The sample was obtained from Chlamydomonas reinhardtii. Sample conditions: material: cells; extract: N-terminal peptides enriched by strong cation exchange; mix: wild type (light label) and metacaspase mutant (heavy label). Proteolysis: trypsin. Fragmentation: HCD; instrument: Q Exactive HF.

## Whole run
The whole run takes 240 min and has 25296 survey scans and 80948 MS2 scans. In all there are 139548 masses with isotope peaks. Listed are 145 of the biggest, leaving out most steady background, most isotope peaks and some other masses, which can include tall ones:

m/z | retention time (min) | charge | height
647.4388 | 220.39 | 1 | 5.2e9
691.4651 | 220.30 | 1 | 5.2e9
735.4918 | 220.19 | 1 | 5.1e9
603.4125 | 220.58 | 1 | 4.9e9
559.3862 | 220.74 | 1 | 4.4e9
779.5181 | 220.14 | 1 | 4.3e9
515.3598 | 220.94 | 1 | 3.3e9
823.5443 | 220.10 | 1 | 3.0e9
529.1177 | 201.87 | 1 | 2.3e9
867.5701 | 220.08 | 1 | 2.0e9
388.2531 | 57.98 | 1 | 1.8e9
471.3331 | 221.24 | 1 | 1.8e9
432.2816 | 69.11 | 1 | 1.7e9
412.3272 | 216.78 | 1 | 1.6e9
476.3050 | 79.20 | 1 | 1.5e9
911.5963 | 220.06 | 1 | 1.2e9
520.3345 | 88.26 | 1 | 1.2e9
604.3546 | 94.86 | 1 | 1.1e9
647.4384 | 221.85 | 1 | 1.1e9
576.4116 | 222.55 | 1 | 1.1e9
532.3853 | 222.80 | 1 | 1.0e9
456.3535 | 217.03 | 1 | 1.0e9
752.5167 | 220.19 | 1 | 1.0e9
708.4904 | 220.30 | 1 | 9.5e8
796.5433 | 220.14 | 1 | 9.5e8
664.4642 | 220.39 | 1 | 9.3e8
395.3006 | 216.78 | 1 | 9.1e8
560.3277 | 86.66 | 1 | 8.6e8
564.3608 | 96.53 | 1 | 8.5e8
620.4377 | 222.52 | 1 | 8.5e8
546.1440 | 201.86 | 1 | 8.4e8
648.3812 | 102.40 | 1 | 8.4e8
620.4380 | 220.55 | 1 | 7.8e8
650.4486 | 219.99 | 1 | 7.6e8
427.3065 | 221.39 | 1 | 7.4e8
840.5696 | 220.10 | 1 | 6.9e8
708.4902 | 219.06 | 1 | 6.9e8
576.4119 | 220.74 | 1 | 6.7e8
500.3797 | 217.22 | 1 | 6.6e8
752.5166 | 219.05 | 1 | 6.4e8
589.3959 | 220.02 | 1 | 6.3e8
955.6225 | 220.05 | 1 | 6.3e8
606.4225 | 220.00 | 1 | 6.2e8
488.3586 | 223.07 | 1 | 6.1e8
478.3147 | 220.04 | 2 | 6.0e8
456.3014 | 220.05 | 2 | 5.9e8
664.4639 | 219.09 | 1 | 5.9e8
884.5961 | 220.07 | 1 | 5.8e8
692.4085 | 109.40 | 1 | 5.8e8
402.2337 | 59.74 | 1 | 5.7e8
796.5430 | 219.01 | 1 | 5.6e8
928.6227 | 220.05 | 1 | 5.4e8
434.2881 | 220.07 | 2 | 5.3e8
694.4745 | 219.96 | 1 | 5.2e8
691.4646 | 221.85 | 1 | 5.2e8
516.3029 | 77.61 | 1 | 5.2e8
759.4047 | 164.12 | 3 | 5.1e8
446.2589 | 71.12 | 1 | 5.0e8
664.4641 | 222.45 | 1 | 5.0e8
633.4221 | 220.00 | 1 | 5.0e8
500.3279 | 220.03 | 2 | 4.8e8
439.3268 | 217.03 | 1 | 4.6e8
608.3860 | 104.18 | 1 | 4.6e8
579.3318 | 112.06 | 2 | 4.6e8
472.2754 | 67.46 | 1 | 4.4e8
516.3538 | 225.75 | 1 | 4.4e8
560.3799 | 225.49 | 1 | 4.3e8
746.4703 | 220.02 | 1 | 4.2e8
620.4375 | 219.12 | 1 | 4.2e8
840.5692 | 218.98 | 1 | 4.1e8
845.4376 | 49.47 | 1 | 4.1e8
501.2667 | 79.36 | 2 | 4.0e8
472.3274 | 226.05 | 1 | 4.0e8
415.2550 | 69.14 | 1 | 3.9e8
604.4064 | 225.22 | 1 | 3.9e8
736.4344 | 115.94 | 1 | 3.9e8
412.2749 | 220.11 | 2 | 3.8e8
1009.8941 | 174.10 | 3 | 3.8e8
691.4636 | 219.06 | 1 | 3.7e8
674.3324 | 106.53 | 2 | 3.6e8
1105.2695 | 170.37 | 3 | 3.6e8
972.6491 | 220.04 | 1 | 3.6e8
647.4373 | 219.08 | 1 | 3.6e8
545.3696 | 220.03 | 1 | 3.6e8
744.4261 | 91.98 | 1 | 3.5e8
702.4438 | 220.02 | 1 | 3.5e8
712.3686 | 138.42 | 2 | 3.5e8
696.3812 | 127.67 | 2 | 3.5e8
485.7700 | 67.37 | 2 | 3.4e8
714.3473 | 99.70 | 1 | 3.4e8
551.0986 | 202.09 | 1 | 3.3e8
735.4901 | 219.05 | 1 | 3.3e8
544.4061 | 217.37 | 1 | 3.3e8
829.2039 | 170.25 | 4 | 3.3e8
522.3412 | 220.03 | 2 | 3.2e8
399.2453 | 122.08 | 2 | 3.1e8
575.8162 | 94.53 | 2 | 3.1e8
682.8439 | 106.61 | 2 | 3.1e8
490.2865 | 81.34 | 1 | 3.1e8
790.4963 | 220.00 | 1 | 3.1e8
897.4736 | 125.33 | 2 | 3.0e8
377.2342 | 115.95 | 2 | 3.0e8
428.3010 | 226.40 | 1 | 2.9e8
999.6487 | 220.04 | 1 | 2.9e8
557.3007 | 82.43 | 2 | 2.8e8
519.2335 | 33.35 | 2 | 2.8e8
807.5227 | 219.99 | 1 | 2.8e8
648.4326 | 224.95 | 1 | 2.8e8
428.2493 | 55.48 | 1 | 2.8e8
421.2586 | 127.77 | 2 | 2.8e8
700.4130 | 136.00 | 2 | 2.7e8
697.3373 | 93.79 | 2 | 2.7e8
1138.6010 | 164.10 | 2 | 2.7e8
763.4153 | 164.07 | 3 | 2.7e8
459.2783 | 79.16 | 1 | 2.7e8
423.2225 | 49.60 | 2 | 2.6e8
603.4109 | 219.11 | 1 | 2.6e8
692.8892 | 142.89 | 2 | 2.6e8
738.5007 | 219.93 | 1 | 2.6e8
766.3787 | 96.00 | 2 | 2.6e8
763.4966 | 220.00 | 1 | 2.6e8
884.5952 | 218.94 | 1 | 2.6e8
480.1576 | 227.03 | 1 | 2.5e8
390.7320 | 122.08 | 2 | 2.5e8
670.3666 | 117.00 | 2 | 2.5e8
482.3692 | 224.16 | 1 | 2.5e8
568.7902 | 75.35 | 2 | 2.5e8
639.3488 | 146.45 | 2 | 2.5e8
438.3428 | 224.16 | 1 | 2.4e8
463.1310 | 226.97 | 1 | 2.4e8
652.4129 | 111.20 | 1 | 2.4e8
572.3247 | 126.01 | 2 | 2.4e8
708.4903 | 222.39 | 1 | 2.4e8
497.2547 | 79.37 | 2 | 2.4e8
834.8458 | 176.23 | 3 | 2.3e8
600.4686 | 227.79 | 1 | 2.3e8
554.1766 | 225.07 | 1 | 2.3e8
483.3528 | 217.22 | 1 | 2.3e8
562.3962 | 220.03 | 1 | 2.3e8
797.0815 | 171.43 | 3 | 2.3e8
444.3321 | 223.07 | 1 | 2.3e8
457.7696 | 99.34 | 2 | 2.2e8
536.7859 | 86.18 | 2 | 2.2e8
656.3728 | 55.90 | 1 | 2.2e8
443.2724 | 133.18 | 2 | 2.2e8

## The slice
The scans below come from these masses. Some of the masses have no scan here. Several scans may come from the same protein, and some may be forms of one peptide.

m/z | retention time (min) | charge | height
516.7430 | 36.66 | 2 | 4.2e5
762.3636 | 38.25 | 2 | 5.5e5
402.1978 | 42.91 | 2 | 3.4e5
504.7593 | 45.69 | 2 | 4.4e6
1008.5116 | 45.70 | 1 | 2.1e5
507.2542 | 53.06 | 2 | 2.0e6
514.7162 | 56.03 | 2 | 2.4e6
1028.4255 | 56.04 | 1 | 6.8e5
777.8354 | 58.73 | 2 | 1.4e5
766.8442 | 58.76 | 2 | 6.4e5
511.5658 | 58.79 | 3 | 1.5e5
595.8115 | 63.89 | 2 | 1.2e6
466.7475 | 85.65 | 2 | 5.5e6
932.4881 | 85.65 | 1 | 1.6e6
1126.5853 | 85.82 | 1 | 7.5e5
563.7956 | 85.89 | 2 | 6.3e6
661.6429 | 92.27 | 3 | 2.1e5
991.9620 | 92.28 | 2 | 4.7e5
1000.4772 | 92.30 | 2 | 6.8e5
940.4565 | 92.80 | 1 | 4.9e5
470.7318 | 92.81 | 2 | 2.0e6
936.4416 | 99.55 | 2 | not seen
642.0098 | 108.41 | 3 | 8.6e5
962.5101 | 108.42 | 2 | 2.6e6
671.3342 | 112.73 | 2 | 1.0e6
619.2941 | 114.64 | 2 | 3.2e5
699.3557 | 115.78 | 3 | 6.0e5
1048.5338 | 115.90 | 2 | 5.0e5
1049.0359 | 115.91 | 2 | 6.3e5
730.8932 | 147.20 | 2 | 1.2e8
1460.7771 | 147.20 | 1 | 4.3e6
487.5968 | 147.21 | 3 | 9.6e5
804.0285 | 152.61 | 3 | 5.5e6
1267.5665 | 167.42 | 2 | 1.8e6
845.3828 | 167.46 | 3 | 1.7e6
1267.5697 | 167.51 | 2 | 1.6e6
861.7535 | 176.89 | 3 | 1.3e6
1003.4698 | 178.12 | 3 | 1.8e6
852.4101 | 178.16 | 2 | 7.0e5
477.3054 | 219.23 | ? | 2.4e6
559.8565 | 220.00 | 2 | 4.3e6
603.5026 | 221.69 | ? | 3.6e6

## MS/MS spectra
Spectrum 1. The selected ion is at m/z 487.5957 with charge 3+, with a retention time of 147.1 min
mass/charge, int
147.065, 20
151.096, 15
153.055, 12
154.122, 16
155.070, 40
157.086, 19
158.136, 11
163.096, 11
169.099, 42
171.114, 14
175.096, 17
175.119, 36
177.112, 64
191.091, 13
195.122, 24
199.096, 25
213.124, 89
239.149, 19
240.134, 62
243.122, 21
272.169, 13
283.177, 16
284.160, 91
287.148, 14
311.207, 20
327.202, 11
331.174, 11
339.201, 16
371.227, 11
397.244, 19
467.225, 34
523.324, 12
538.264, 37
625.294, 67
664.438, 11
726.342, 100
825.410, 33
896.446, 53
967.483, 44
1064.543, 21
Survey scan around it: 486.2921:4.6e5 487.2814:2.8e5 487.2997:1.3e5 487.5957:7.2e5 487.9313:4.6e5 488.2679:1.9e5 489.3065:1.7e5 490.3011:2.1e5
Candidates:
- [Acetyl]-AVALPAAVTSAYER (confident, 99%)
From: Methyltransferase (CHLRE_12g500500v5, A0A2K3D3B1)
Peaks accounted for:
175.119 → y1
467.225 → y3
538.264 → y4
625.294 → y5
726.342 → y6
825.410 → y7
896.446 → y8
967.483 → y9
1064.543 → y10
213.124 → b2
284.160 → b3
397.244 → b4
169.099 → internal-PA
171.114 → internal-VA
240.134 → internal-PAA
339.201 → internal-PAAV

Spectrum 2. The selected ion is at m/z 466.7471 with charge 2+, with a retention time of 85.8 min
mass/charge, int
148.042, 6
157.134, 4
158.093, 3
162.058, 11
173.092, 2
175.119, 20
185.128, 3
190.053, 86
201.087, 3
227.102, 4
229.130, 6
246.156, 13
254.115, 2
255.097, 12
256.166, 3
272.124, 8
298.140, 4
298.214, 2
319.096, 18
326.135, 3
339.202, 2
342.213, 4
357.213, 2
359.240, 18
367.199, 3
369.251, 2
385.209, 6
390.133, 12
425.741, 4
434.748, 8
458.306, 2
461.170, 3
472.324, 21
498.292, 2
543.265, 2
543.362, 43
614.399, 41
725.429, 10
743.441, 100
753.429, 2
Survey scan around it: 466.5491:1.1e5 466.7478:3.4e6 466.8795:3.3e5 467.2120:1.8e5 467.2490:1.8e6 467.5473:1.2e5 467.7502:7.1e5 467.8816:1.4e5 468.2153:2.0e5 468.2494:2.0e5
Candidates:
- [Acetyl]-M[Oxidation]EAALIAR (confident, 99%)
From: C-CAP/cofactor C-like domain-containing protein (CHLRE_06g304100v5, A0A2K3DRA0)
Peaks accounted for:
175.119 → y1
246.156 → y2
359.240 → y3
472.324 → y4
543.362 → y5
614.399 → y6
743.441 → y7
190.053 → b1
319.096 → b2
390.133 → b3
461.170 → b4
158.093 → y1-17
229.130 → y2-17
342.213 → y3-17
725.429 → y7-18
255.097 → b2-64
326.135 → b3-64
162.058 → a1
434.748 → parent-64^2
157.134 → internal-AL-28
173.092 → internal-EA-28
185.128 → internal-AL
201.087 → internal-EA
254.115 → internal-EAA-18
256.166 → internal-AAL
272.124 → internal-EAA
298.214 → internal-ALI
369.251 → internal-AALI
385.209 → internal-EAAL

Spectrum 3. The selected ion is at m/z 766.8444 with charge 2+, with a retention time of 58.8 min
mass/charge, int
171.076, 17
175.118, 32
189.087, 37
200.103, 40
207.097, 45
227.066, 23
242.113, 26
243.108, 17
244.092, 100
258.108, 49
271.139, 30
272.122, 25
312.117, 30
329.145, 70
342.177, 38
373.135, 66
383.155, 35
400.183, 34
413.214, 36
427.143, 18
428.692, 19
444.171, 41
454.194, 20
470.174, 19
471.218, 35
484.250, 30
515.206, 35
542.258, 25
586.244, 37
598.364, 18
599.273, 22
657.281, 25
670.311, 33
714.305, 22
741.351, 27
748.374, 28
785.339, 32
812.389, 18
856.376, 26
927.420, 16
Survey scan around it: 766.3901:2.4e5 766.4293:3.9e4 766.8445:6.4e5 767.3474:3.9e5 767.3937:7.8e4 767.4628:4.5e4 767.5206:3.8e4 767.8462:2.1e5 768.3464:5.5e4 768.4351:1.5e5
Candidates:
- DQEAAAAGAAAAQEAST (confident, 99%)
From: Mitochondrial carrier protein (CHLRE_16g650200v5, A0A2K3CST6)
Peaks accounted for:
207.097 → y2
244.092 → b2
373.135 → b3
444.171 → b4
515.206 → b5
586.244 → b6
657.281 → b7
714.305 → b8
785.339 → b9
856.376 → b10
927.420 → b11
189.087 → y2-18
227.066 → b2-17
427.143 → b4-17
200.103 → internal-AQ
258.108 → internal-QE
271.139 → internal-AAQ
272.122 → internal-EAA
329.145 → internal-QEA
342.177 → internal-AAAQ
400.183 → internal-QEAA

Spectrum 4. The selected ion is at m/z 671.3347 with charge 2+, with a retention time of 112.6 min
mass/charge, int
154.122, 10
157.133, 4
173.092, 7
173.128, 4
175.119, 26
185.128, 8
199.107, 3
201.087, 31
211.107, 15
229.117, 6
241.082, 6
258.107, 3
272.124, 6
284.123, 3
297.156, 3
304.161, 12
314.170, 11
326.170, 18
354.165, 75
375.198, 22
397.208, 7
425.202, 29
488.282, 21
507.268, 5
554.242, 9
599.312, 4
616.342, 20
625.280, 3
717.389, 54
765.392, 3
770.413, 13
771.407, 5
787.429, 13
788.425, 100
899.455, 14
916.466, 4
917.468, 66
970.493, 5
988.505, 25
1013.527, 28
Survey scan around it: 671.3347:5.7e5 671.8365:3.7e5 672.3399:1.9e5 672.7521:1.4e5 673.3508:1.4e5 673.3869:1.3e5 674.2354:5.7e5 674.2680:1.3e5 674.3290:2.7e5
Candidates:
- [Gln->pyro-Glu]-QELAEATQLAER (confident, 99%)
From: Uncharacterized protein (CHLRE_12g510034v5, A0A2K3D2L9)
Peaks accounted for:
175.119 → y1
304.161 → y2
375.198 → y3
488.282 → y4
616.342 → y5
717.389 → y6
788.425 → y7
917.468 → y8
988.505 → y9
241.082 → b2
354.165 → b3
425.202 → b4
554.242 → b5
625.280 → b6
599.312 → y5-17
770.413 → y7-18
899.455 → y8-18
970.493 → y9-18
326.170 → a3
397.208 → a4
157.133 → internal-LA-28
173.092 → internal-AT
185.128 → internal-LA
201.087 → internal-AE
272.124 → internal-AEA
314.170 → internal-ELA

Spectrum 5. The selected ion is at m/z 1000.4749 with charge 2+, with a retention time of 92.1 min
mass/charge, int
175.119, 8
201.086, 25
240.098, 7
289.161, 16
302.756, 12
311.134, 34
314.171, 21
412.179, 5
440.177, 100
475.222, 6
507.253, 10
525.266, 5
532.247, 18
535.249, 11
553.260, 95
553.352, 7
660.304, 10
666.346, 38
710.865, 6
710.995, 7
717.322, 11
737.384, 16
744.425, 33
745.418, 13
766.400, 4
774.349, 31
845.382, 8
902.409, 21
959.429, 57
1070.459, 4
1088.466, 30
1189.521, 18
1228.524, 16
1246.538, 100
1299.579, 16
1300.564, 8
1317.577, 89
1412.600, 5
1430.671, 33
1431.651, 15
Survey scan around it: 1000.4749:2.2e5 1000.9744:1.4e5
Candidates:
- QQAELLAGTEGGAGGGAGGEGGR (confident, 99%)
From: Uncharacterized protein (CHLRE_03g189605v5, A0A2K3DY83)
Peaks accounted for:
175.119 → y1
289.161 → y3
475.222 → y5
532.247 → y6
660.304 → y8
717.322 → y9
774.349 → y10
845.382 → y11
902.409 → y12
959.429 → y13
1088.466 → y14
1189.521 → y15
1246.538 → y16
1317.577 → y17
1430.671 → y18
1070.459 → y14-18
1228.524 → y16-18
1299.579 → y17-18
1300.564 → y17-17
240.098 → b2-17
311.134 → b3-17
440.177 → b4-17
553.260 → b5-17
666.346 → b6-17
737.384 → b7-17
201.086 → internal-AE
314.171 → internal-AEL

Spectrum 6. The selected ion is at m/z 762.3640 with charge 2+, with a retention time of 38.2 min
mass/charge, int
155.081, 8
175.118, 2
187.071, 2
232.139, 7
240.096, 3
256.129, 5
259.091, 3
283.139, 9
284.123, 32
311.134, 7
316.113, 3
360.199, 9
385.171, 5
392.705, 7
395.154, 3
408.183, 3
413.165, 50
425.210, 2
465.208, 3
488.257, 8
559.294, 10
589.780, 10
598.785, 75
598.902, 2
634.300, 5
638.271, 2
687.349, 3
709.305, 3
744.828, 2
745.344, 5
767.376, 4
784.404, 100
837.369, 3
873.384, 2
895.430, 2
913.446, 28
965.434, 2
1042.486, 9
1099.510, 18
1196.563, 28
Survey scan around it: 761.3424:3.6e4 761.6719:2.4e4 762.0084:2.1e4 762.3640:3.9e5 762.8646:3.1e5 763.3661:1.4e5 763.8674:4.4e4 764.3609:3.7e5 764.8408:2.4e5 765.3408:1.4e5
Candidates:
- QGAAPGEEPQAQQGR (confident, 99%)
From: Crooked neck protein (CHLRE_14g621000v5, A0A2K3CXZ4)
Peaks accounted for:
175.118 → y1
232.139 → y2
360.199 → y3
488.257 → y4
559.294 → y5
687.349 → y6
784.404 → y7
392.705 → y7^2
913.446 → y8
1042.486 → y9
1099.510 → y10
1196.563 → y11
598.785 → y11^2
634.300 → y12^2
425.210 → b5
837.369 → b9
965.434 → b10
767.376 → y7-17
895.430 → y8-18
589.780 → y11-18^2
240.096 → b3-17
311.134 → b4-17
408.183 → b5-17
465.208 → b6-17
155.081 → internal-PG
187.071 → internal-GE
259.091 → internal-EE
284.123 → internal-PGE
316.113 → internal-GEE
413.165 → internal-PGEE
638.271 → internal-PGEEPQ

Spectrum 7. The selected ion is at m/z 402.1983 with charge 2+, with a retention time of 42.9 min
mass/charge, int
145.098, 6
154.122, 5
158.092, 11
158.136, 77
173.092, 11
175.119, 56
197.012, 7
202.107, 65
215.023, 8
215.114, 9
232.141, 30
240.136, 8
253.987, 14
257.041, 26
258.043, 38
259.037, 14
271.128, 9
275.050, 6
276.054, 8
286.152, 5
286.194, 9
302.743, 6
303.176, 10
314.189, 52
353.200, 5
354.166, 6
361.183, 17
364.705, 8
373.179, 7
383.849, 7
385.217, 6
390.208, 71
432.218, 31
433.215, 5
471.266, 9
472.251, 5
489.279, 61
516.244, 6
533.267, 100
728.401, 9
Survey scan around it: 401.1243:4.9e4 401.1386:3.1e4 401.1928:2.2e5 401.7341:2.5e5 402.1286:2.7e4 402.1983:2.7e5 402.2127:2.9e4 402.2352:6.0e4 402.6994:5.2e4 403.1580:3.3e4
Candidates: no peptide assigned

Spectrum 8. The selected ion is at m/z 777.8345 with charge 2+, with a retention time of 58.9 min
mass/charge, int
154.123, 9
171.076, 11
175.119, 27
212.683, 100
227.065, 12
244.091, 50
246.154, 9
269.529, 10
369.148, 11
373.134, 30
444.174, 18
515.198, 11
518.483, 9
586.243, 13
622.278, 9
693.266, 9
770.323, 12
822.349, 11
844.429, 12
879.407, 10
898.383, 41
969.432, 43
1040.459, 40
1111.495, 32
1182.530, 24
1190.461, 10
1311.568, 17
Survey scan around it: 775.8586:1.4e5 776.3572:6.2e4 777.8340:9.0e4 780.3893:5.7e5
Candidates:
- DQEAAAAGAAAAQEAST with a sodium ion in place of a proton (+21.982 Da); the site is not settled (tentative, 40%)
From: Mitochondrial carrier protein (CHLRE_16g650200v5, A0A2K3CST6), if the peptide is right
Peaks accounted for:
770.323 → y8
898.383 → y10
969.432 → y11
1040.459 → y12
1111.495 → y13
1182.530 → y14
1311.568 → y15
244.091 → b2
373.134 → b3
444.174 → b4
586.243 → b6
227.065 → b2-17

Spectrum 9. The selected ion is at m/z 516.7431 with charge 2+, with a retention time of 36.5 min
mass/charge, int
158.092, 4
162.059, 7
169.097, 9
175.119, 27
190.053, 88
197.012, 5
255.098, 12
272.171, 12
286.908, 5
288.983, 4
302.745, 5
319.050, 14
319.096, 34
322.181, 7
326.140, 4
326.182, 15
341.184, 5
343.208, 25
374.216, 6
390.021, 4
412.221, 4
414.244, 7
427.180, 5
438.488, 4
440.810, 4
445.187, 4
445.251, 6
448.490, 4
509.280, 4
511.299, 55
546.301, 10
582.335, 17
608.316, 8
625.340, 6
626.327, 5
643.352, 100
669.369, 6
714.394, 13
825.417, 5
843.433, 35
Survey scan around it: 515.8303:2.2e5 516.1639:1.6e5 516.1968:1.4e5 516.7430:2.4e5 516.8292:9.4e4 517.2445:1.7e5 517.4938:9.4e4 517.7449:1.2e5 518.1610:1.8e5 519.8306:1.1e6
Candidates:
- [Acetyl]-M[Oxidation]EAPTAAAGR (confident, 99%)
From: Uncharacterized protein (CHLRE_06g261800v5, A0A2K3DMS7)
Peaks accounted for:
175.119 → y1
374.216 → y4
445.251 → y5
546.301 → y6
643.352 → y7
322.181 → y7^2
714.394 → y8
843.433 → y9
190.053 → b1
319.096 → b2
158.092 → y1-17
625.340 → y7-18
626.327 → y7-17
825.417 → y9-18
255.098 → b2-64
162.059 → a1
169.097 → internal-AP
341.184 → internal-APTA
412.221 → internal-PTAAA

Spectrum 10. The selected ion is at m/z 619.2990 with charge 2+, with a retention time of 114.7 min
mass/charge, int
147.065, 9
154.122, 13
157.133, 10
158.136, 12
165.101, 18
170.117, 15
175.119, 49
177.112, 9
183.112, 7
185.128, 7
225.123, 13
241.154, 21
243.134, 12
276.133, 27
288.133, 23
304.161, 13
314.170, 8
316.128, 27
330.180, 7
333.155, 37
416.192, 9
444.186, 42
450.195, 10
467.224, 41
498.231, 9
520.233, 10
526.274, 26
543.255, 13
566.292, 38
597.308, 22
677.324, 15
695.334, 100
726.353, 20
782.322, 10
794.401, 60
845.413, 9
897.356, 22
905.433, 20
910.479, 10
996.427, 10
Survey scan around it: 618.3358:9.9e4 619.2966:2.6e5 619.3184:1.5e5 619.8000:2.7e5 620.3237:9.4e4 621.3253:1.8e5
Candidates:
- [Gln->pyro-Glu]-QGFQVEVYER (confident, 99%)
From: FAD-binding domain-containing protein (CHLRE_01g026900v5, A0A2K3E6F5)
Peaks accounted for:
175.119 → y1
304.161 → y2
467.224 → y3
566.292 → y4
695.334 → y5
794.401 → y6
316.128 → b3
444.186 → b4
543.255 → b5
450.195 → y3-17
677.324 → y5-18
905.433 → y7-17
288.133 → a3
416.192 → a4
276.133 → internal-FQ
333.155 → internal-GFQ

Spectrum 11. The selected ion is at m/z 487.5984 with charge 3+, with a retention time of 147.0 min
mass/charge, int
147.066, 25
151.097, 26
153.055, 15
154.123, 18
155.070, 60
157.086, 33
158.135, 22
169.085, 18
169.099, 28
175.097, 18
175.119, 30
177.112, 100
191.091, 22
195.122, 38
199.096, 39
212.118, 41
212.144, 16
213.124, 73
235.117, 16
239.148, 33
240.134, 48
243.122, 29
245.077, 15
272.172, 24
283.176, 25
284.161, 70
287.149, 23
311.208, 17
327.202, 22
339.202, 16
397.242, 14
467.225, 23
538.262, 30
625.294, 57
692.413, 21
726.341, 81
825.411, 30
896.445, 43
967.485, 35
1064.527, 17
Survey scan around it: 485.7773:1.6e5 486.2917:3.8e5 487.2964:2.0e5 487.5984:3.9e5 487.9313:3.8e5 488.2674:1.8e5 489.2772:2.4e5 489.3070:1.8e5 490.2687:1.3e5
The same precursor as scan 1 and at about the same time. Shared peaks include scan 1's y1, y3, y4, y5, y6, y7, y8 and y9.
Candidates:
- [Acetyl]-AVALPAAVTSAYER (confident, 99%)
From: Methyltransferase (CHLRE_12g500500v5, A0A2K3D3B1)
Peaks accounted for:
175.119 → y1
467.225 → y3
538.262 → y4
625.294 → y5
726.341 → y6
825.411 → y7
896.445 → y8
967.485 → y9
213.124 → b2
284.161 → b3
397.242 → b4
240.134 → internal-PAA
339.202 → internal-PAAV

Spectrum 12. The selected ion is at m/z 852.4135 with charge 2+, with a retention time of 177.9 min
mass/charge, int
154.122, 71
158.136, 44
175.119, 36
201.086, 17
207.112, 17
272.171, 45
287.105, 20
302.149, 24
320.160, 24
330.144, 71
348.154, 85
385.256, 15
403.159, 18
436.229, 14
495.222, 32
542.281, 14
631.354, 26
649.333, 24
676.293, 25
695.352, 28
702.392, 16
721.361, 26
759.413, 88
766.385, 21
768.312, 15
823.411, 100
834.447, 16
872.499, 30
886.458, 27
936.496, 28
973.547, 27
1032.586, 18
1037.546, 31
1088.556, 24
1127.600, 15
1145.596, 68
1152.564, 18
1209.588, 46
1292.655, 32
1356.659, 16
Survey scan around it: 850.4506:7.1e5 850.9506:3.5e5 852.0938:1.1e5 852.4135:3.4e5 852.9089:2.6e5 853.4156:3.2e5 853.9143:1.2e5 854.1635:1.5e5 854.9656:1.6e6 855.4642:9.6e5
Candidates:
- [Acetyl]-ASFFGDTLGAYM[Oxidation]LPR (confident, 99%)
From: Nucleoporin Nup133/Nup155-like N-terminal domain-containing protein (CHLRE_12g521750v5, A0A2K3D472)
Peaks accounted for:
175.119 → y1
272.171 → y2
385.256 → y3
695.352 → y5
766.385 → y6
823.411 → y7
936.496 → y8
1037.546 → y9
1152.564 → y10
1209.588 → y11
1356.659 → y12
201.086 → b2
348.154 → b3
495.222 → b4
768.312 → b7
631.354 → y5-64
702.392 → y6-64
759.413 → y7-64
872.499 → y8-64
973.547 → y9-64
1145.596 → y11-64
1292.655 → y12-64
330.144 → b3-18
320.160 → a3

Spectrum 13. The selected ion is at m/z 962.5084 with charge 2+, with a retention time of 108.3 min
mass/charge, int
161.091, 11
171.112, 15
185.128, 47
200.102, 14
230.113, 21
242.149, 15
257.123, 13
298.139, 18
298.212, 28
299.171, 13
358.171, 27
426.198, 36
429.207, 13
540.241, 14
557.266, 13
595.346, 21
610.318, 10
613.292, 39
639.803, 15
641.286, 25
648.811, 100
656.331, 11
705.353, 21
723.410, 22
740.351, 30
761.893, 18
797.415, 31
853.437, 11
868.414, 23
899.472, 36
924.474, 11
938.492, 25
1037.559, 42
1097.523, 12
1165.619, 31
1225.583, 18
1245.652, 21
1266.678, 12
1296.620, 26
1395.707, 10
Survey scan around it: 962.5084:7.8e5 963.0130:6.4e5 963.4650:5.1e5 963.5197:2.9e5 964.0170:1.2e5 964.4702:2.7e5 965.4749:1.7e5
Candidates:
- LALPAEQSQVQTQQAVAAA (confident, 99%)
From: Methionyl-tRNA formyltransferase, mitochondrial (CHLRE_12g560550v5, A0A2K3D5I7)
Peaks accounted for:
161.091 → y2
185.128 → b2
298.212 → b3
595.346 → b6
723.410 → b7
938.492 → b9
1037.559 → b10
1165.619 → b11
1266.678 → b12
242.149 → internal-AVA
298.139 → internal-PAE
299.171 → internal-QAV
358.171 → internal-QTQ
426.198 → internal-PAEQ
429.207 → internal-TQQA
641.286 → internal-PAEQSQ

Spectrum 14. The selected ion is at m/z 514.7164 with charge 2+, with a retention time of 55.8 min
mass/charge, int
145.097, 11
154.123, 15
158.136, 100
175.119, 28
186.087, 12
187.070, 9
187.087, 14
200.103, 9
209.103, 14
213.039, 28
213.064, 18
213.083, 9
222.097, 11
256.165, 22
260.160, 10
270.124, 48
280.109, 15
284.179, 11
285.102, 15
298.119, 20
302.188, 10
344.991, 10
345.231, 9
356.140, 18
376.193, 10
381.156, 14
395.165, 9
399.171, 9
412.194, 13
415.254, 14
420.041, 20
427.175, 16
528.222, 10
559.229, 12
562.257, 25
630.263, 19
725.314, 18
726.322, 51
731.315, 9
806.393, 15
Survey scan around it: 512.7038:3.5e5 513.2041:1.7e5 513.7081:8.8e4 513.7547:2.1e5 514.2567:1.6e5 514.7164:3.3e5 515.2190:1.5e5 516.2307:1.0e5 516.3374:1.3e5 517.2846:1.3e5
Candidates:
- [Gln->pyro-Glu]-QWTAM[Oxidation]HAQG (confident, 99%)
From: Uncharacterized protein (CHLRE_01g026600v5, A8HQ77)
Peaks accounted for:
412.194 → y4
559.229 → y5
630.263 → y6
731.315 → y7
298.119 → b2
399.171 → b3
186.087 → y2-18
187.070 → y2-17
395.165 → y4-17
280.109 → b2-18
381.156 → b3-18
270.124 → a2
356.140 → internal-AM[Oxidation]H
427.175 → internal-AM[Oxidation]HA

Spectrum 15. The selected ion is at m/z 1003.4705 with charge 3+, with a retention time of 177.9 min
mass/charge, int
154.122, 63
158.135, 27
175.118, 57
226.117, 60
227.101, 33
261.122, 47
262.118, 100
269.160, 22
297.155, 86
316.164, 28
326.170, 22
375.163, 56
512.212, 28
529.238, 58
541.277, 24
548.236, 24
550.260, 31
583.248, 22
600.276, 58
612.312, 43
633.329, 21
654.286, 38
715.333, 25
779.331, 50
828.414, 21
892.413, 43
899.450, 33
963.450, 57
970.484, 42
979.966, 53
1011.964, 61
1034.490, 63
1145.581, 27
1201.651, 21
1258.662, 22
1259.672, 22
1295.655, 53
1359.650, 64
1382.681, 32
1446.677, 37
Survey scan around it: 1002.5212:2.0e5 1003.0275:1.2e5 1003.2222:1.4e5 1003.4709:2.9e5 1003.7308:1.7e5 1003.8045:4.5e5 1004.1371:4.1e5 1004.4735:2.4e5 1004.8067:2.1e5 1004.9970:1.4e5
Candidates:
- [Acetyl]-AFNPGAAPFAPGAGFM[Oxidation]SPEVAAINDLM[Oxidation]DR (fairly confident, 90%)
From: Elongation factor EF-3 (CHLRE_14g615950v5, A0A2K3CXL2)
Peaks accounted for:
175.118 → y1
550.260 → y4
779.331 → y6
892.413 → y7
963.450 → y8
1034.490 → y9
1359.650 → y12
1446.677 → y13
1011.964 → y19^2
261.122 → b2
375.163 → b3
529.238 → b5
600.276 → b6
828.414 → y7-64
899.450 → y8-64
970.484 → y9-64
1295.655 → y12-64
1382.681 → y13-64
715.333 → y13-17^2
979.966 → y19-64^2
512.212 → b5-17
583.248 → b6-17
654.286 → b7-17
226.117 → internal-PGA
227.101 → internal-PE
262.118 → internal-FN
297.155 → internal-PGAA
316.164 → internal-APF
326.170 → internal-PEV
541.277 → internal-PGAAPF

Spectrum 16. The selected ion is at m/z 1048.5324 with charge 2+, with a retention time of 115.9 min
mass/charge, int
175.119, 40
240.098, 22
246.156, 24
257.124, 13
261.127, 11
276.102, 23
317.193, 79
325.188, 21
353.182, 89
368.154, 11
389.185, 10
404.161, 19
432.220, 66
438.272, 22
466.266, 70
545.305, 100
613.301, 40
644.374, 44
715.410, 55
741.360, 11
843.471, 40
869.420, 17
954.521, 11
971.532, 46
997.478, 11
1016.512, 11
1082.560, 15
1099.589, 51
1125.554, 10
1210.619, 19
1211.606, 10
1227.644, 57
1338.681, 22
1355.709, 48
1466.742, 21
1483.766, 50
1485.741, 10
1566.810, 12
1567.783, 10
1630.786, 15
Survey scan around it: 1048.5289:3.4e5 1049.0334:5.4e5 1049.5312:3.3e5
Candidates:
- [Gln->pyro-Glu]-QQLLM[Oxidation]QQQQQQAVLDAAR (confident, 99%)
From: Homeobox domain-containing protein (CHLRE_03g174500v5, A0A2K3DXB3)
Peaks accounted for:
175.119 → y1
246.156 → y2
317.193 → y3
432.220 → y4
545.305 → y5
644.374 → y6
715.410 → y7
843.471 → y8
971.532 → y9
1099.589 → y10
1227.644 → y11
1355.709 → y12
1483.766 → y13
1630.786 → y14
240.098 → b2
353.182 → b3
466.266 → b4
613.301 → b5
741.360 → b6
869.420 → b7
997.478 → b8
1082.560 → y10-17
1210.619 → y11-17
1338.681 → y12-17
1466.742 → y13-17
325.188 → a3
438.272 → a4
257.124 → internal-QQ
261.127 → internal-LM[Oxidation]
276.102 → internal-M[Oxidation]Q
389.185 → internal-LM[Oxidation]Q
404.161 → internal-M[Oxidation]QQ

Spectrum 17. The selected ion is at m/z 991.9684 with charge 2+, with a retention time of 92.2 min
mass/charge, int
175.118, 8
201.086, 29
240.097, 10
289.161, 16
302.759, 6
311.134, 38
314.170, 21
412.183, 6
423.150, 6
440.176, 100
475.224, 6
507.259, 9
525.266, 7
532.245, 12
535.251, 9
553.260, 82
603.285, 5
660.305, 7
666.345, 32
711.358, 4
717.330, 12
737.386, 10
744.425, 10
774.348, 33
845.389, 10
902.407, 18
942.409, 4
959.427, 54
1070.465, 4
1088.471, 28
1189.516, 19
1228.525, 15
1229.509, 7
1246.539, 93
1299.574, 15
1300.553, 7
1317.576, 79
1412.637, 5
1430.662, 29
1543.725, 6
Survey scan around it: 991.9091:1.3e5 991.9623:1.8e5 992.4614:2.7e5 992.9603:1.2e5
Relative to scan 5, the neutral mass is about 17.01 Da lighter. Recurring here: scan 5's y11, y12, y13, y14, y15, y16, y17 and y18.
Candidates:
- [Gln->pyro-Glu]-QQAELLAGTEGGAGGGAGGEGGR (confident, 99%)
From: Uncharacterized protein (CHLRE_03g189605v5, A0A2K3DY83)
Peaks accounted for:
175.118 → y1
289.161 → y3
475.224 → y5
532.245 → y6
603.285 → y7
660.305 → y8
717.330 → y9
774.348 → y10
845.389 → y11
902.407 → y12
959.427 → y13
1088.471 → y14
1189.516 → y15
1246.539 → y16
1317.576 → y17
1430.662 → y18
240.097 → b2
311.134 → b3
440.176 → b4
553.260 → b5
666.345 → b6
737.386 → b7
942.409 → y13-17
1070.465 → y14-18
1228.525 → y16-18
1229.509 → y16-17
1299.574 → y17-18
1300.553 → y17-17
1412.637 → y18-18
423.150 → b4-17
535.251 → b5-18
412.183 → a4
525.266 → a5
201.086 → internal-AE
314.170 → internal-AEL

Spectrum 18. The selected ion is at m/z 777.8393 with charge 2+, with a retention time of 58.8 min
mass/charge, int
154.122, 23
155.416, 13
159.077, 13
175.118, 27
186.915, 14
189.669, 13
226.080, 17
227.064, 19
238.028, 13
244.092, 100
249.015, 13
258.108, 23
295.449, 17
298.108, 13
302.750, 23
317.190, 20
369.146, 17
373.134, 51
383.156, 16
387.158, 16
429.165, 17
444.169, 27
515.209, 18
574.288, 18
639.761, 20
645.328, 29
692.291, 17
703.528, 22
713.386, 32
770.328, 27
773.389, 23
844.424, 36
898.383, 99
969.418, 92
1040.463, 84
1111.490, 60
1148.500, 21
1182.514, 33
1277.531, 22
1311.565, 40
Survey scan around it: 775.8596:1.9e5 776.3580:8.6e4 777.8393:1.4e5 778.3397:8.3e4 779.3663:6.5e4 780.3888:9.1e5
Against scan 3, this peptide measures about 21.99 Da heavier. The peaks in common include scan 3's b2, b3, b4 and b5.
Candidates:
- DQEAAAAGAAAAQEAST plus a sodium ion in place of a proton (+21.982 Da), site not determined (fairly confident, 90%)
From: Mitochondrial carrier protein (CHLRE_16g650200v5, A0A2K3CST6)
Peaks accounted for:
429.165 → y4
770.328 → y8
898.383 → y10
969.418 → y11
1040.463 → y12
1111.490 → y13
1182.514 → y14
1311.565 → y15
244.092 → b2
373.134 → b3
444.169 → b4
515.209 → b5
1277.531 → b14
226.080 → b2-18
227.064 → b2-17
159.077 → internal-AS
258.108 → internal-QE

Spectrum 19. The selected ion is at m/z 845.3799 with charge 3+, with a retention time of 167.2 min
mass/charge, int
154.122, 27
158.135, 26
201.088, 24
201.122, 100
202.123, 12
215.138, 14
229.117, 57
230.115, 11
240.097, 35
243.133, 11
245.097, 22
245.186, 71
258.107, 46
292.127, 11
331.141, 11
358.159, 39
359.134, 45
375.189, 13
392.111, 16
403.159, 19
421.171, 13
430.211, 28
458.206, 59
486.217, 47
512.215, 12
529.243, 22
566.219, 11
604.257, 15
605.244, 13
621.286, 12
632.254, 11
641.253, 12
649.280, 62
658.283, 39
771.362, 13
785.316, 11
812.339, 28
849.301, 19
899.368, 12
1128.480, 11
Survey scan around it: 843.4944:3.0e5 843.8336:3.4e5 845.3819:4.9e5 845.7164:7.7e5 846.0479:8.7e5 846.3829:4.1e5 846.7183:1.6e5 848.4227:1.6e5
Candidates:
- DIEQYYSTQIDEM[Oxidation]PM[Oxidation]NVAELI (fairly confident, 90%)
From: RNA helicase (CHLRE_03g199647v5, A0A2K3DZM1)
Peaks accounted for:
245.186 → y2
229.117 → b2
358.159 → b3
486.217 → b4
649.280 → b5
812.339 → b6
899.368 → b7
1128.480 → b9
632.254 → b5-17
201.122 → a2
621.286 → a5
215.138 → internal-IE-28
240.097 → internal-EQ-18
243.133 → internal-IE
245.097 → internal-M[Oxidation]P
258.107 → internal-EQ
292.127 → internal-QY
359.134 → internal-PM[Oxidation]N
392.111 → internal-DEM[Oxidation]
403.159 → internal-EQY-18
421.171 → internal-EQY
458.206 → internal-PM[Oxidation]NV
529.243 → internal-PM[Oxidation]NVA
658.283 → internal-PM[Oxidation]NVAE

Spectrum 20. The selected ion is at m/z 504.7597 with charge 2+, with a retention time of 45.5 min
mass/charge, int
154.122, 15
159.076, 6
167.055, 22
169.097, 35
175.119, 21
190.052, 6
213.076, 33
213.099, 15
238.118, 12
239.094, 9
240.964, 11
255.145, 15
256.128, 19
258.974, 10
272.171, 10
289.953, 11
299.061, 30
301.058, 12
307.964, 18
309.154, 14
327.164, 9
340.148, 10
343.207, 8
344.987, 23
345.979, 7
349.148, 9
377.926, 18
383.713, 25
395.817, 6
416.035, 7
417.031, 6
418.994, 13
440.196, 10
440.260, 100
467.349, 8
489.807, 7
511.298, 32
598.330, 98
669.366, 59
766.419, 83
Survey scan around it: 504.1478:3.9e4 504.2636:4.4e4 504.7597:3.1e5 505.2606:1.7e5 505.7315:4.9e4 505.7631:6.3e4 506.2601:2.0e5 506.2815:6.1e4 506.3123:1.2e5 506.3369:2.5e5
Candidates:
- [Acetyl]-AEPASAPAPR (confident, 99%)
From: Uncharacterized protein (CHLRE_07g343050v5, A8ITR6)
Peaks accounted for:
175.119 → y1
272.171 → y2
343.207 → y3
440.260 → y4
511.298 → y5
598.330 → y6
669.366 → y7
766.419 → y8
383.713 → y8^2
340.148 → b3
255.145 → y2-17
159.076 → internal-AS
169.097 → internal-PA
238.118 → internal-PAS-18
256.128 → internal-PAS
327.164 → internal-PASA

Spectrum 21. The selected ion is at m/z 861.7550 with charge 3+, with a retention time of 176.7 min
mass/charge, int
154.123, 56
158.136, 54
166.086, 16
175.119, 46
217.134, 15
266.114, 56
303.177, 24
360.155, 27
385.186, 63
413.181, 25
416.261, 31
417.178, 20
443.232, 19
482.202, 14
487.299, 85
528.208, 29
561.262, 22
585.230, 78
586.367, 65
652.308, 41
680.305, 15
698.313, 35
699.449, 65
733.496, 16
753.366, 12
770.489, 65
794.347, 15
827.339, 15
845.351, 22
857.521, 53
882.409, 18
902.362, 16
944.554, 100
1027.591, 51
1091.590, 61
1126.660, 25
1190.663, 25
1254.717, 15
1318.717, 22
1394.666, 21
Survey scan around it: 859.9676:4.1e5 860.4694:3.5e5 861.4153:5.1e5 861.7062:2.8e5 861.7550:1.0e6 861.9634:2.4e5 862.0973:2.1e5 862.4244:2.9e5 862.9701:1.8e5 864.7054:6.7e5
Candidates:
- QGPFDGLMGFSQGAVM[Oxidation]SSALVALQR (confident, 99%)
From: Serine hydrolase domain-containing protein (CHLRE_11g467682v5, A0A2K3D7P5)
Peaks accounted for:
175.119 → y1
303.177 → y2
416.261 → y3
487.299 → y4
586.367 → y5
699.449 → y6
770.489 → y7
857.521 → y8
944.554 → y9
1091.590 → y10
1190.663 → y11
1318.717 → y13
1027.591 → y10-64
1126.660 → y11-64
1254.717 → y13-64
266.114 → b3-17
413.181 → b4-17
528.208 → b5-17
585.230 → b6-17
698.313 → b7-17
360.155 → internal-PFD
417.178 → internal-GPFD

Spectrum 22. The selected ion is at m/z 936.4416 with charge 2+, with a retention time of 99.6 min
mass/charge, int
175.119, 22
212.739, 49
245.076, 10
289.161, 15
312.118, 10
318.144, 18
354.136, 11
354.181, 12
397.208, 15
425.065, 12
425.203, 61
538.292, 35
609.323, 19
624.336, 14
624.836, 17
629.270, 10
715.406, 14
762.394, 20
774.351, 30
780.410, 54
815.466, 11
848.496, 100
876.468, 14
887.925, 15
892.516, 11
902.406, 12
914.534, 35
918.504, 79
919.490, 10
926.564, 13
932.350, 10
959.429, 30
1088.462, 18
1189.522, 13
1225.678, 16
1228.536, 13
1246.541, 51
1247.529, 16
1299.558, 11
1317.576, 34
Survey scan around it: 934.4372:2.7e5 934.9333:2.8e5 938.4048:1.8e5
Relative to scan 5, the neutral mass is about 128.07 Da lighter. Recurring here: that scan's y3, y10, y12, y13, y14, y15, y16 and y17.
Candidates:
- QAELLAGTEGGAGGGAGGEGGR (fairly confident, 90%)
From: Uncharacterized protein (CHLRE_03g189605v5, A0A2K3DY83)
Peaks accounted for:
175.119 → y1
289.161 → y3
774.351 → y10
902.406 → y12
959.429 → y13
1088.462 → y14
1189.522 → y15
1246.541 → y16
1317.576 → y17
1228.536 → y16-18
1299.558 → y17-18
312.118 → b3-17
425.203 → b4-17
538.292 → b5-17
609.323 → b6-17

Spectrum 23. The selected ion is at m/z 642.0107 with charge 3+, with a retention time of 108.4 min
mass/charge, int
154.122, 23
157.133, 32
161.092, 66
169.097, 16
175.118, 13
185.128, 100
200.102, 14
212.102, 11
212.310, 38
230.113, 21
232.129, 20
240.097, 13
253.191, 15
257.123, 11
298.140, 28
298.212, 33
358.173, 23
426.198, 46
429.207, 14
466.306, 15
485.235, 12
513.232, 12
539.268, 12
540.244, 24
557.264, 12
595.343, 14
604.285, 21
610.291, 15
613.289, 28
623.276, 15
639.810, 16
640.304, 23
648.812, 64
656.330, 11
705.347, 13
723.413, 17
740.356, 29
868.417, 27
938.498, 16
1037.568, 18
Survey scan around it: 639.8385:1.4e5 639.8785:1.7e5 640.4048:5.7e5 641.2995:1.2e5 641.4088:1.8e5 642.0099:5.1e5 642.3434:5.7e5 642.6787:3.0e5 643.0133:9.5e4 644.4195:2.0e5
Same neutral mass as scan 13, at another charge and at about the same time. The peaks in common include that scan's b2, b3, b6, b7, b9, b10 and y2.
Candidates:
- LALPAEQSQVQTQQAVAAA (confident, 99%)
From: Methionyl-tRNA formyltransferase, mitochondrial (CHLRE_12g560550v5, A0A2K3D5I7)
Peaks accounted for:
161.092 → y2
232.129 → y3
185.128 → b2
298.212 → b3
466.306 → b5
595.343 → b6
723.413 → b7
938.498 → b9
1037.568 → b10
157.133 → a2
298.140 → internal-PAE
358.173 → internal-QTQ
426.198 → internal-PAEQ
429.207 → internal-TQQA
513.232 → internal-PAEQS

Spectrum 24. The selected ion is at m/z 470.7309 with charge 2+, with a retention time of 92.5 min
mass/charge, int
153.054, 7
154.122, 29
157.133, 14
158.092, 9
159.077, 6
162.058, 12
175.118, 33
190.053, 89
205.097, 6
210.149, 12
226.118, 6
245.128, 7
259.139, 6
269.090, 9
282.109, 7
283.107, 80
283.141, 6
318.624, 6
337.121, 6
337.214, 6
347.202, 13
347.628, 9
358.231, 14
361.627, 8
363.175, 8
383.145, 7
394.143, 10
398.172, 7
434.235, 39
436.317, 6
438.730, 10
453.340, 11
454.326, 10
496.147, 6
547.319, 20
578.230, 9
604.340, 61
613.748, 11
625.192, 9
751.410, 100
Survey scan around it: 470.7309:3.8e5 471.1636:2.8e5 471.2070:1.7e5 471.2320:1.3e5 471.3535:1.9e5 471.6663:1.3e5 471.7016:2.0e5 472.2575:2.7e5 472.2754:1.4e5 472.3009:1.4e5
Candidates:
- [Acetyl]-M[Oxidation]FGLSATR (confident, 99%)
From: Uncharacterized protein (CHLRE_02g107850v5, A8I3T3)
Peaks accounted for:
175.118 → y1
347.202 → y3
434.235 → y4
547.319 → y5
604.340 → y6
751.410 → y7
190.053 → b1
337.121 → b2
394.143 → b3
158.092 → y1-17
259.139 → y2-17
162.058 → a1
438.730 → parent-64^2
159.077 → internal-SA
205.097 → internal-FG

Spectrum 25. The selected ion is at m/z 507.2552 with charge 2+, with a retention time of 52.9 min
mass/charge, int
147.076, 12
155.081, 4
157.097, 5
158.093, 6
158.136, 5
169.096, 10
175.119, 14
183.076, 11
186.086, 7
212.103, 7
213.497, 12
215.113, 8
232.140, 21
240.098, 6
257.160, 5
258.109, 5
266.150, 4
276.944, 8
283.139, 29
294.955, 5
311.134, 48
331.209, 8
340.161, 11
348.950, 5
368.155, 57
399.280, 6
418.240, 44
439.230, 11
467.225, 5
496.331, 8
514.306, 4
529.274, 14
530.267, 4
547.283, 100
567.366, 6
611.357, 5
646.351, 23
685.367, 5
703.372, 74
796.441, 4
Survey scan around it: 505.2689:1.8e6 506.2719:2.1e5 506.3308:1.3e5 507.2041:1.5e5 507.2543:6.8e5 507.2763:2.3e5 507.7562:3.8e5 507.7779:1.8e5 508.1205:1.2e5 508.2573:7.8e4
Candidates:
- [Gln->pyro-Glu]-QAGAGVESVGR (confident, 99%)
From: Serine hydrolase domain-containing protein (CHLRE_11g467682v5, A0A2K3D7P5)
Peaks accounted for:
175.119 → y1
232.140 → y2
331.209 → y3
418.240 → y4
547.283 → y5
646.351 → y6
703.372 → y7
183.076 → b2
240.098 → b3
311.134 → b4
368.155 → b5
467.225 → b6
158.093 → y1-17
215.113 → y2-17
529.274 → y5-18
685.367 → y7-18
155.081 → a2
212.103 → a3
283.139 → a4
340.161 → a5
439.230 → a6
157.097 → internal-GV
186.086 → internal-GAG

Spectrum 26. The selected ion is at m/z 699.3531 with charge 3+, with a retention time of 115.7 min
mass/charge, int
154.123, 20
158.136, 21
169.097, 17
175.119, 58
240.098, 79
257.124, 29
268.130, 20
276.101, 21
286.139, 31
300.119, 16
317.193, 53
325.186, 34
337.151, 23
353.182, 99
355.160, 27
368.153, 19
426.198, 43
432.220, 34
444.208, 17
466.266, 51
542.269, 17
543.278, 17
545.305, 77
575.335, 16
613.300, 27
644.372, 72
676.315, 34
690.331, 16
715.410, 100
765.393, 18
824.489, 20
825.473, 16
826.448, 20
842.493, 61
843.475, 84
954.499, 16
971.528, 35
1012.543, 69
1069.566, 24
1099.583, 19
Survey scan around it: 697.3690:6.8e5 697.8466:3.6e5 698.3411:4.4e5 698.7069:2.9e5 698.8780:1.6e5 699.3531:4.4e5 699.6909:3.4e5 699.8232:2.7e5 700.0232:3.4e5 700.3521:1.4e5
Same neutral mass as scan 16, at another charge and at about the same time. Recurring here: scan 16's y3, y4, y5, y6, y7, y8, y9 and y10.
Candidates:
- [Gln->pyro-Glu]-QQLLM[Oxidation]QQQQQQAVLDAAR (confident, 99%)
From: Homeobox domain-containing protein (CHLRE_03g174500v5, A0A2K3DXB3)
Peaks accounted for:
175.119 → y1
317.193 → y3
432.220 → y4
545.305 → y5
644.372 → y6
715.410 → y7
843.475 → y8
971.528 → y9
1099.583 → y10
240.098 → b2
353.182 → b3
466.266 → b4
613.300 → b5
826.448 → y8-17
954.499 → y9-17
325.186 → a3
257.124 → internal-QQ
276.101 → internal-M[Oxidation]Q

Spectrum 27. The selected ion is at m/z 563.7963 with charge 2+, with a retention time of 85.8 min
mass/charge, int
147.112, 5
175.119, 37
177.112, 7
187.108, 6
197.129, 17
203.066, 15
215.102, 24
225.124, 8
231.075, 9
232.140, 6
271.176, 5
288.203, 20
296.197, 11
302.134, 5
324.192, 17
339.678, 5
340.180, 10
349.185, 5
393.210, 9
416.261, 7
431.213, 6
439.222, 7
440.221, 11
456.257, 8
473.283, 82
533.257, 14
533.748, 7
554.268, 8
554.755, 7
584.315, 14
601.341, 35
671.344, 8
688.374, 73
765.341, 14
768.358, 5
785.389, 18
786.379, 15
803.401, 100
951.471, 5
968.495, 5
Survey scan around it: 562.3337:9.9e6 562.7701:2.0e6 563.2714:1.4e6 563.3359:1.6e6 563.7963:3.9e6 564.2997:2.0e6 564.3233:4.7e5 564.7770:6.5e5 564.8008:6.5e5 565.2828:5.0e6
Candidates:
- [Gln->pyro-Glu]-QLVDSQGQLR (confident, 99%)
From: Uncharacterized protein (CHLRE_06g255100v5, A0A2K3DMB8)
Peaks accounted for:
175.119 → y1
288.203 → y2
416.261 → y3
473.283 → y4
601.341 → y5
688.374 → y6
803.401 → y7
225.124 → b2
324.192 → b3
439.222 → b4
271.176 → y2-17
456.257 → y4-17
584.315 → y5-17
671.344 → y6-17
785.389 → y7-18
786.379 → y7-17
197.129 → a2
296.197 → a3
187.108 → internal-VD-28
203.066 → internal-DS
215.102 → internal-VD
302.134 → internal-VDS

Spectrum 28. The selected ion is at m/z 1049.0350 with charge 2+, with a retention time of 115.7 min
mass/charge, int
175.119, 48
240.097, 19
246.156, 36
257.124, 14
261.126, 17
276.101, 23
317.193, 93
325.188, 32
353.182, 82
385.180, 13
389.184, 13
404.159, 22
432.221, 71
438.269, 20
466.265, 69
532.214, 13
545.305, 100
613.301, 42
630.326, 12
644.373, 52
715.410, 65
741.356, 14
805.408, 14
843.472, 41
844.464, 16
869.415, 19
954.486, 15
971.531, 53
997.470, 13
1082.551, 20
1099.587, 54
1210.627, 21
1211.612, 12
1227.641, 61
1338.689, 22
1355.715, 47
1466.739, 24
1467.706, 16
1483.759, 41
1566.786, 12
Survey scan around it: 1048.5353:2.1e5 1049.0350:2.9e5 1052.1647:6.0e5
Relative to scan 16, the neutral mass is about 1.01 Da heavier. Shared peaks include that scan's y6, y7, y8, y9, y10, y11, y12 and y13.
Candidates:
- QQLLMQQQQQQAVLDAAR (fairly confident, 90%)
From: Homeobox domain-containing protein (CHLRE_03g174500v5, A0A2K3DXB3)
Peaks accounted for:
175.119 → y1
246.156 → y2
317.193 → y3
432.221 → y4
545.305 → y5
644.373 → y6
715.410 → y7
843.472 → y8
971.531 → y9
1099.587 → y10
1227.641 → y11
1355.715 → y12
1483.759 → y13
257.124 → b2
1082.551 → y10-17
1210.627 → y11-17
1338.689 → y12-17
1466.739 → y13-17
240.097 → b2-17
353.182 → b3-17
466.265 → b4-17
385.180 → internal-QQQ

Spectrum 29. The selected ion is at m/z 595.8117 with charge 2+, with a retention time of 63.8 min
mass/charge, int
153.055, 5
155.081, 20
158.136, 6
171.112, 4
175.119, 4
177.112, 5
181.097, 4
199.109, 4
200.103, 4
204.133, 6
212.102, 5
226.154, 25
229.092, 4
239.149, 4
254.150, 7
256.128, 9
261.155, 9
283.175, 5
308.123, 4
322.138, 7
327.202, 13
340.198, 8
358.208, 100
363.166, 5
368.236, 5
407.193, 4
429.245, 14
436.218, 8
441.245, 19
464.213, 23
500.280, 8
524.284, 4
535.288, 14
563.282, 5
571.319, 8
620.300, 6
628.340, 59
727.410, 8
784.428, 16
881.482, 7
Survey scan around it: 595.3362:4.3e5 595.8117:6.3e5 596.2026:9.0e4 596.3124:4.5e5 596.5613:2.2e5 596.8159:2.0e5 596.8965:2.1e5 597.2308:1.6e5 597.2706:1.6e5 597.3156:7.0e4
Candidates:
- [Gln->pyro-Glu]-QPTPGVGAAAPGGK (confident, 99%)
From: Homeobox domain-containing protein (CHLRE_03g174500v5, A0A2K3DXB3)
Peaks accounted for:
204.133 → y2
261.155 → y3
358.208 → y4
429.245 → y5
500.280 → y6
571.319 → y7
628.340 → y8
727.410 → y9
784.428 → y10
881.482 → y11
441.245 → y11^2
407.193 → b4
464.213 → b5
563.282 → b6
620.300 → b7
340.198 → y4-18
181.097 → a2
436.218 → a5
535.288 → a6
155.081 → internal-PG
171.112 → internal-PT-28
199.109 → internal-PT
200.103 → internal-GAA
212.102 → internal-PGG
254.150 → internal-PGV
256.128 → internal-TPG

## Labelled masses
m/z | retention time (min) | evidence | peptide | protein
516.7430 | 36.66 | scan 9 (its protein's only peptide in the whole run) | [Acetyl]-M[Oxidation]EAPTAAAGR | Uncharacterized protein (A0A2K3DMS7) (rests on one peptide)
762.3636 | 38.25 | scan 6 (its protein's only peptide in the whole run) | QGAAPGEEPQAQQGR | Crooked neck protein (A0A2K3CXZ4) (rests on one peptide)
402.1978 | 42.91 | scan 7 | unlabelled | -
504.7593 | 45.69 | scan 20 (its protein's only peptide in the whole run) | [Acetyl]-AEPASAPAPR | Uncharacterized protein (A8ITR6) (rests on one peptide)
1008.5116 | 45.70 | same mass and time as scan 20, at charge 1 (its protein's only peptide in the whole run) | [Acetyl]-AEPASAPAPR | Uncharacterized protein (A8ITR6) (rests on one peptide)
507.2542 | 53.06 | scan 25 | [Gln->pyro-Glu]-QAGAGVESVGR | Serine hydrolase domain-containing protein (A0A2K3D7P5)
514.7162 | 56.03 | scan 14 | [Gln->pyro-Glu]-QWTAM[Oxidation]HAQG | Uncharacterized protein (A8HQ77)
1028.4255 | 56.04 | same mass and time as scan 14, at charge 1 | [Gln->pyro-Glu]-QWTAM[Oxidation]HAQG | Uncharacterized protein (A8HQ77)
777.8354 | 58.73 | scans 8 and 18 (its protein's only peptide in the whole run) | DQEAAAAGAAAAQEAST with a sodium ion in place of a proton (+21.982 Da) (unlocalised) | Mitochondrial carrier protein (A0A2K3CST6) (rests on one peptide)
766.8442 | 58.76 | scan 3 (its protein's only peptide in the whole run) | DQEAAAAGAAAAQEAST | Mitochondrial carrier protein (A0A2K3CST6) (rests on one peptide)
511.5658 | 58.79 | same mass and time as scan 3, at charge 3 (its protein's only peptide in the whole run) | DQEAAAAGAAAAQEAST | Mitochondrial carrier protein (A0A2K3CST6) (rests on one peptide)
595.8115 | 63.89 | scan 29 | [Gln->pyro-Glu]-QPTPGVGAAAPGGK | Homeobox domain-containing protein (A0A2K3DXB3)
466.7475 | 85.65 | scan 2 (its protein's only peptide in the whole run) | [Acetyl]-M[Oxidation]EAALIAR | C-CAP/cofactor C-like domain-containing protein (A0A2K3DRA0) (rests on one peptide)
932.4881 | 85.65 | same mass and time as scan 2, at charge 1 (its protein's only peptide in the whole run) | [Acetyl]-M[Oxidation]EAALIAR | C-CAP/cofactor C-like domain-containing protein (A0A2K3DRA0) (rests on one peptide)
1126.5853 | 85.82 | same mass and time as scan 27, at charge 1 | [Gln->pyro-Glu]-QLVDSQGQLR | Uncharacterized protein (A0A2K3DMB8)
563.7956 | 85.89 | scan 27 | [Gln->pyro-Glu]-QLVDSQGQLR | Uncharacterized protein (A0A2K3DMB8)
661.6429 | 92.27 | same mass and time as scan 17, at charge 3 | [Gln->pyro-Glu]-QQAELLAGTEGGAGGGAGGEGGR | Uncharacterized protein (A0A2K3DY83)
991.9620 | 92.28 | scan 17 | [Gln->pyro-Glu]-QQAELLAGTEGGAGGGAGGEGGR | Uncharacterized protein (A0A2K3DY83)
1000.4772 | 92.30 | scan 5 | QQAELLAGTEGGAGGGAGGEGGR | Uncharacterized protein (A0A2K3DY83)
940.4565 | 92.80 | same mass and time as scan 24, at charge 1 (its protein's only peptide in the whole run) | [Acetyl]-M[Oxidation]FGLSATR | Uncharacterized protein (A8I3T3) (rests on one peptide)
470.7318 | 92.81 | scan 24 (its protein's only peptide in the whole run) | [Acetyl]-M[Oxidation]FGLSATR | Uncharacterized protein (A8I3T3) (rests on one peptide)
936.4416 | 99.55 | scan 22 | QAELLAGTEGGAGGGAGGEGGR | Uncharacterized protein (A0A2K3DY83)
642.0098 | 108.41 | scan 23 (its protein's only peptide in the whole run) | LALPAEQSQVQTQQAVAAA | Methionyl-tRNA formyltransferase, mitochondrial (A0A2K3D5I7) (rests on one peptide)
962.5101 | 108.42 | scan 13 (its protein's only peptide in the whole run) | LALPAEQSQVQTQQAVAAA | Methionyl-tRNA formyltransferase, mitochondrial (A0A2K3D5I7) (rests on one peptide)
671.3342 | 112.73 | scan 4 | [Gln->pyro-Glu]-QELAEATQLAER | Uncharacterized protein (A0A2K3D2L9)
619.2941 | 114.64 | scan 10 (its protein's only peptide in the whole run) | [Gln->pyro-Glu]-QGFQVEVYER | FAD-binding domain-containing protein (A0A2K3E6F5) (rests on one peptide)
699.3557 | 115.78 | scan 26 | [Gln->pyro-Glu]-QQLLM[Oxidation]QQQQQQAVLDAAR | Homeobox domain-containing protein (A0A2K3DXB3)
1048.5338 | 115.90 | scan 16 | [Gln->pyro-Glu]-QQLLM[Oxidation]QQQQQQAVLDAAR | Homeobox domain-containing protein (A0A2K3DXB3)
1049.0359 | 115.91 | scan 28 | QQLLMQQQQQQAVLDAAR | Homeobox domain-containing protein (A0A2K3DXB3)
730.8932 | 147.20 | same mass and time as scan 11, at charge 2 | [Acetyl]-AVALPAAVTSAYER | Methyltransferase (A0A2K3D3B1)
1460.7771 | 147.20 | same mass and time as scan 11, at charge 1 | [Acetyl]-AVALPAAVTSAYER | Methyltransferase (A0A2K3D3B1)
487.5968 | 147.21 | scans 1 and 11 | [Acetyl]-AVALPAAVTSAYER | Methyltransferase (A0A2K3D3B1)
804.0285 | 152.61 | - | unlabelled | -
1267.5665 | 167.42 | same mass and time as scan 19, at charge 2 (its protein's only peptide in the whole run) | DIEQYYSTQIDEM[Oxidation]PM[Oxidation]NVAELI | RNA helicase (A0A2K3DZM1) (rests on one peptide)
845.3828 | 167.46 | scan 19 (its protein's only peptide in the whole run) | DIEQYYSTQIDEM[Oxidation]PM[Oxidation]NVAELI | RNA helicase (A0A2K3DZM1) (rests on one peptide)
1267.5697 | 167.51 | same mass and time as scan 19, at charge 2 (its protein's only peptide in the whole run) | DIEQYYSTQIDEM[Oxidation]PM[Oxidation]NVAELI | RNA helicase (A0A2K3DZM1) (rests on one peptide)
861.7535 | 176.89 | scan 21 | QGPFDGLMGFSQGAVM[Oxidation]SSALVALQR | Serine hydrolase domain-containing protein (A0A2K3D7P5)
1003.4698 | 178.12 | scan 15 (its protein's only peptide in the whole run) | [Acetyl]-AFNPGAAPFAPGAGFM[Oxidation]SPEVAAINDLM[Oxidation]DR | Elongation factor EF-3 (A0A2K3CXL2) (rests on one peptide)
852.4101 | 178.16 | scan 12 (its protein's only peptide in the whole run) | [Acetyl]-ASFFGDTLGAYM[Oxidation]LPR | Nucleoporin Nup133/Nup155-like N-terminal domain-containing protein (A0A2K3D472) (rests on one peptide)
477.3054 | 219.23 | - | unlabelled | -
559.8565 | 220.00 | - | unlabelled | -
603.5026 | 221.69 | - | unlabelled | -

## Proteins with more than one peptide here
- Scans 5, 17 and 22: 2 peptides of Uncharacterized protein (CHLRE_03g189605v5, A0A2K3DY83). These scans cover residues 1049-1071 of its 1285 residues.
- Scans 16, 26, 28 and 29: 2 peptides of Homeobox domain-containing protein (CHLRE_03g174500v5, A0A2K3DXB3). These scans cover residues 335-352 and 1712-1725 of its 1816 residues.
- Scans 21 and 25: 2 peptides of Serine hydrolase domain-containing protein (CHLRE_11g467682v5, A0A2K3D7P5). These scans cover residues 110-134 and 333-343 of its 353 residues.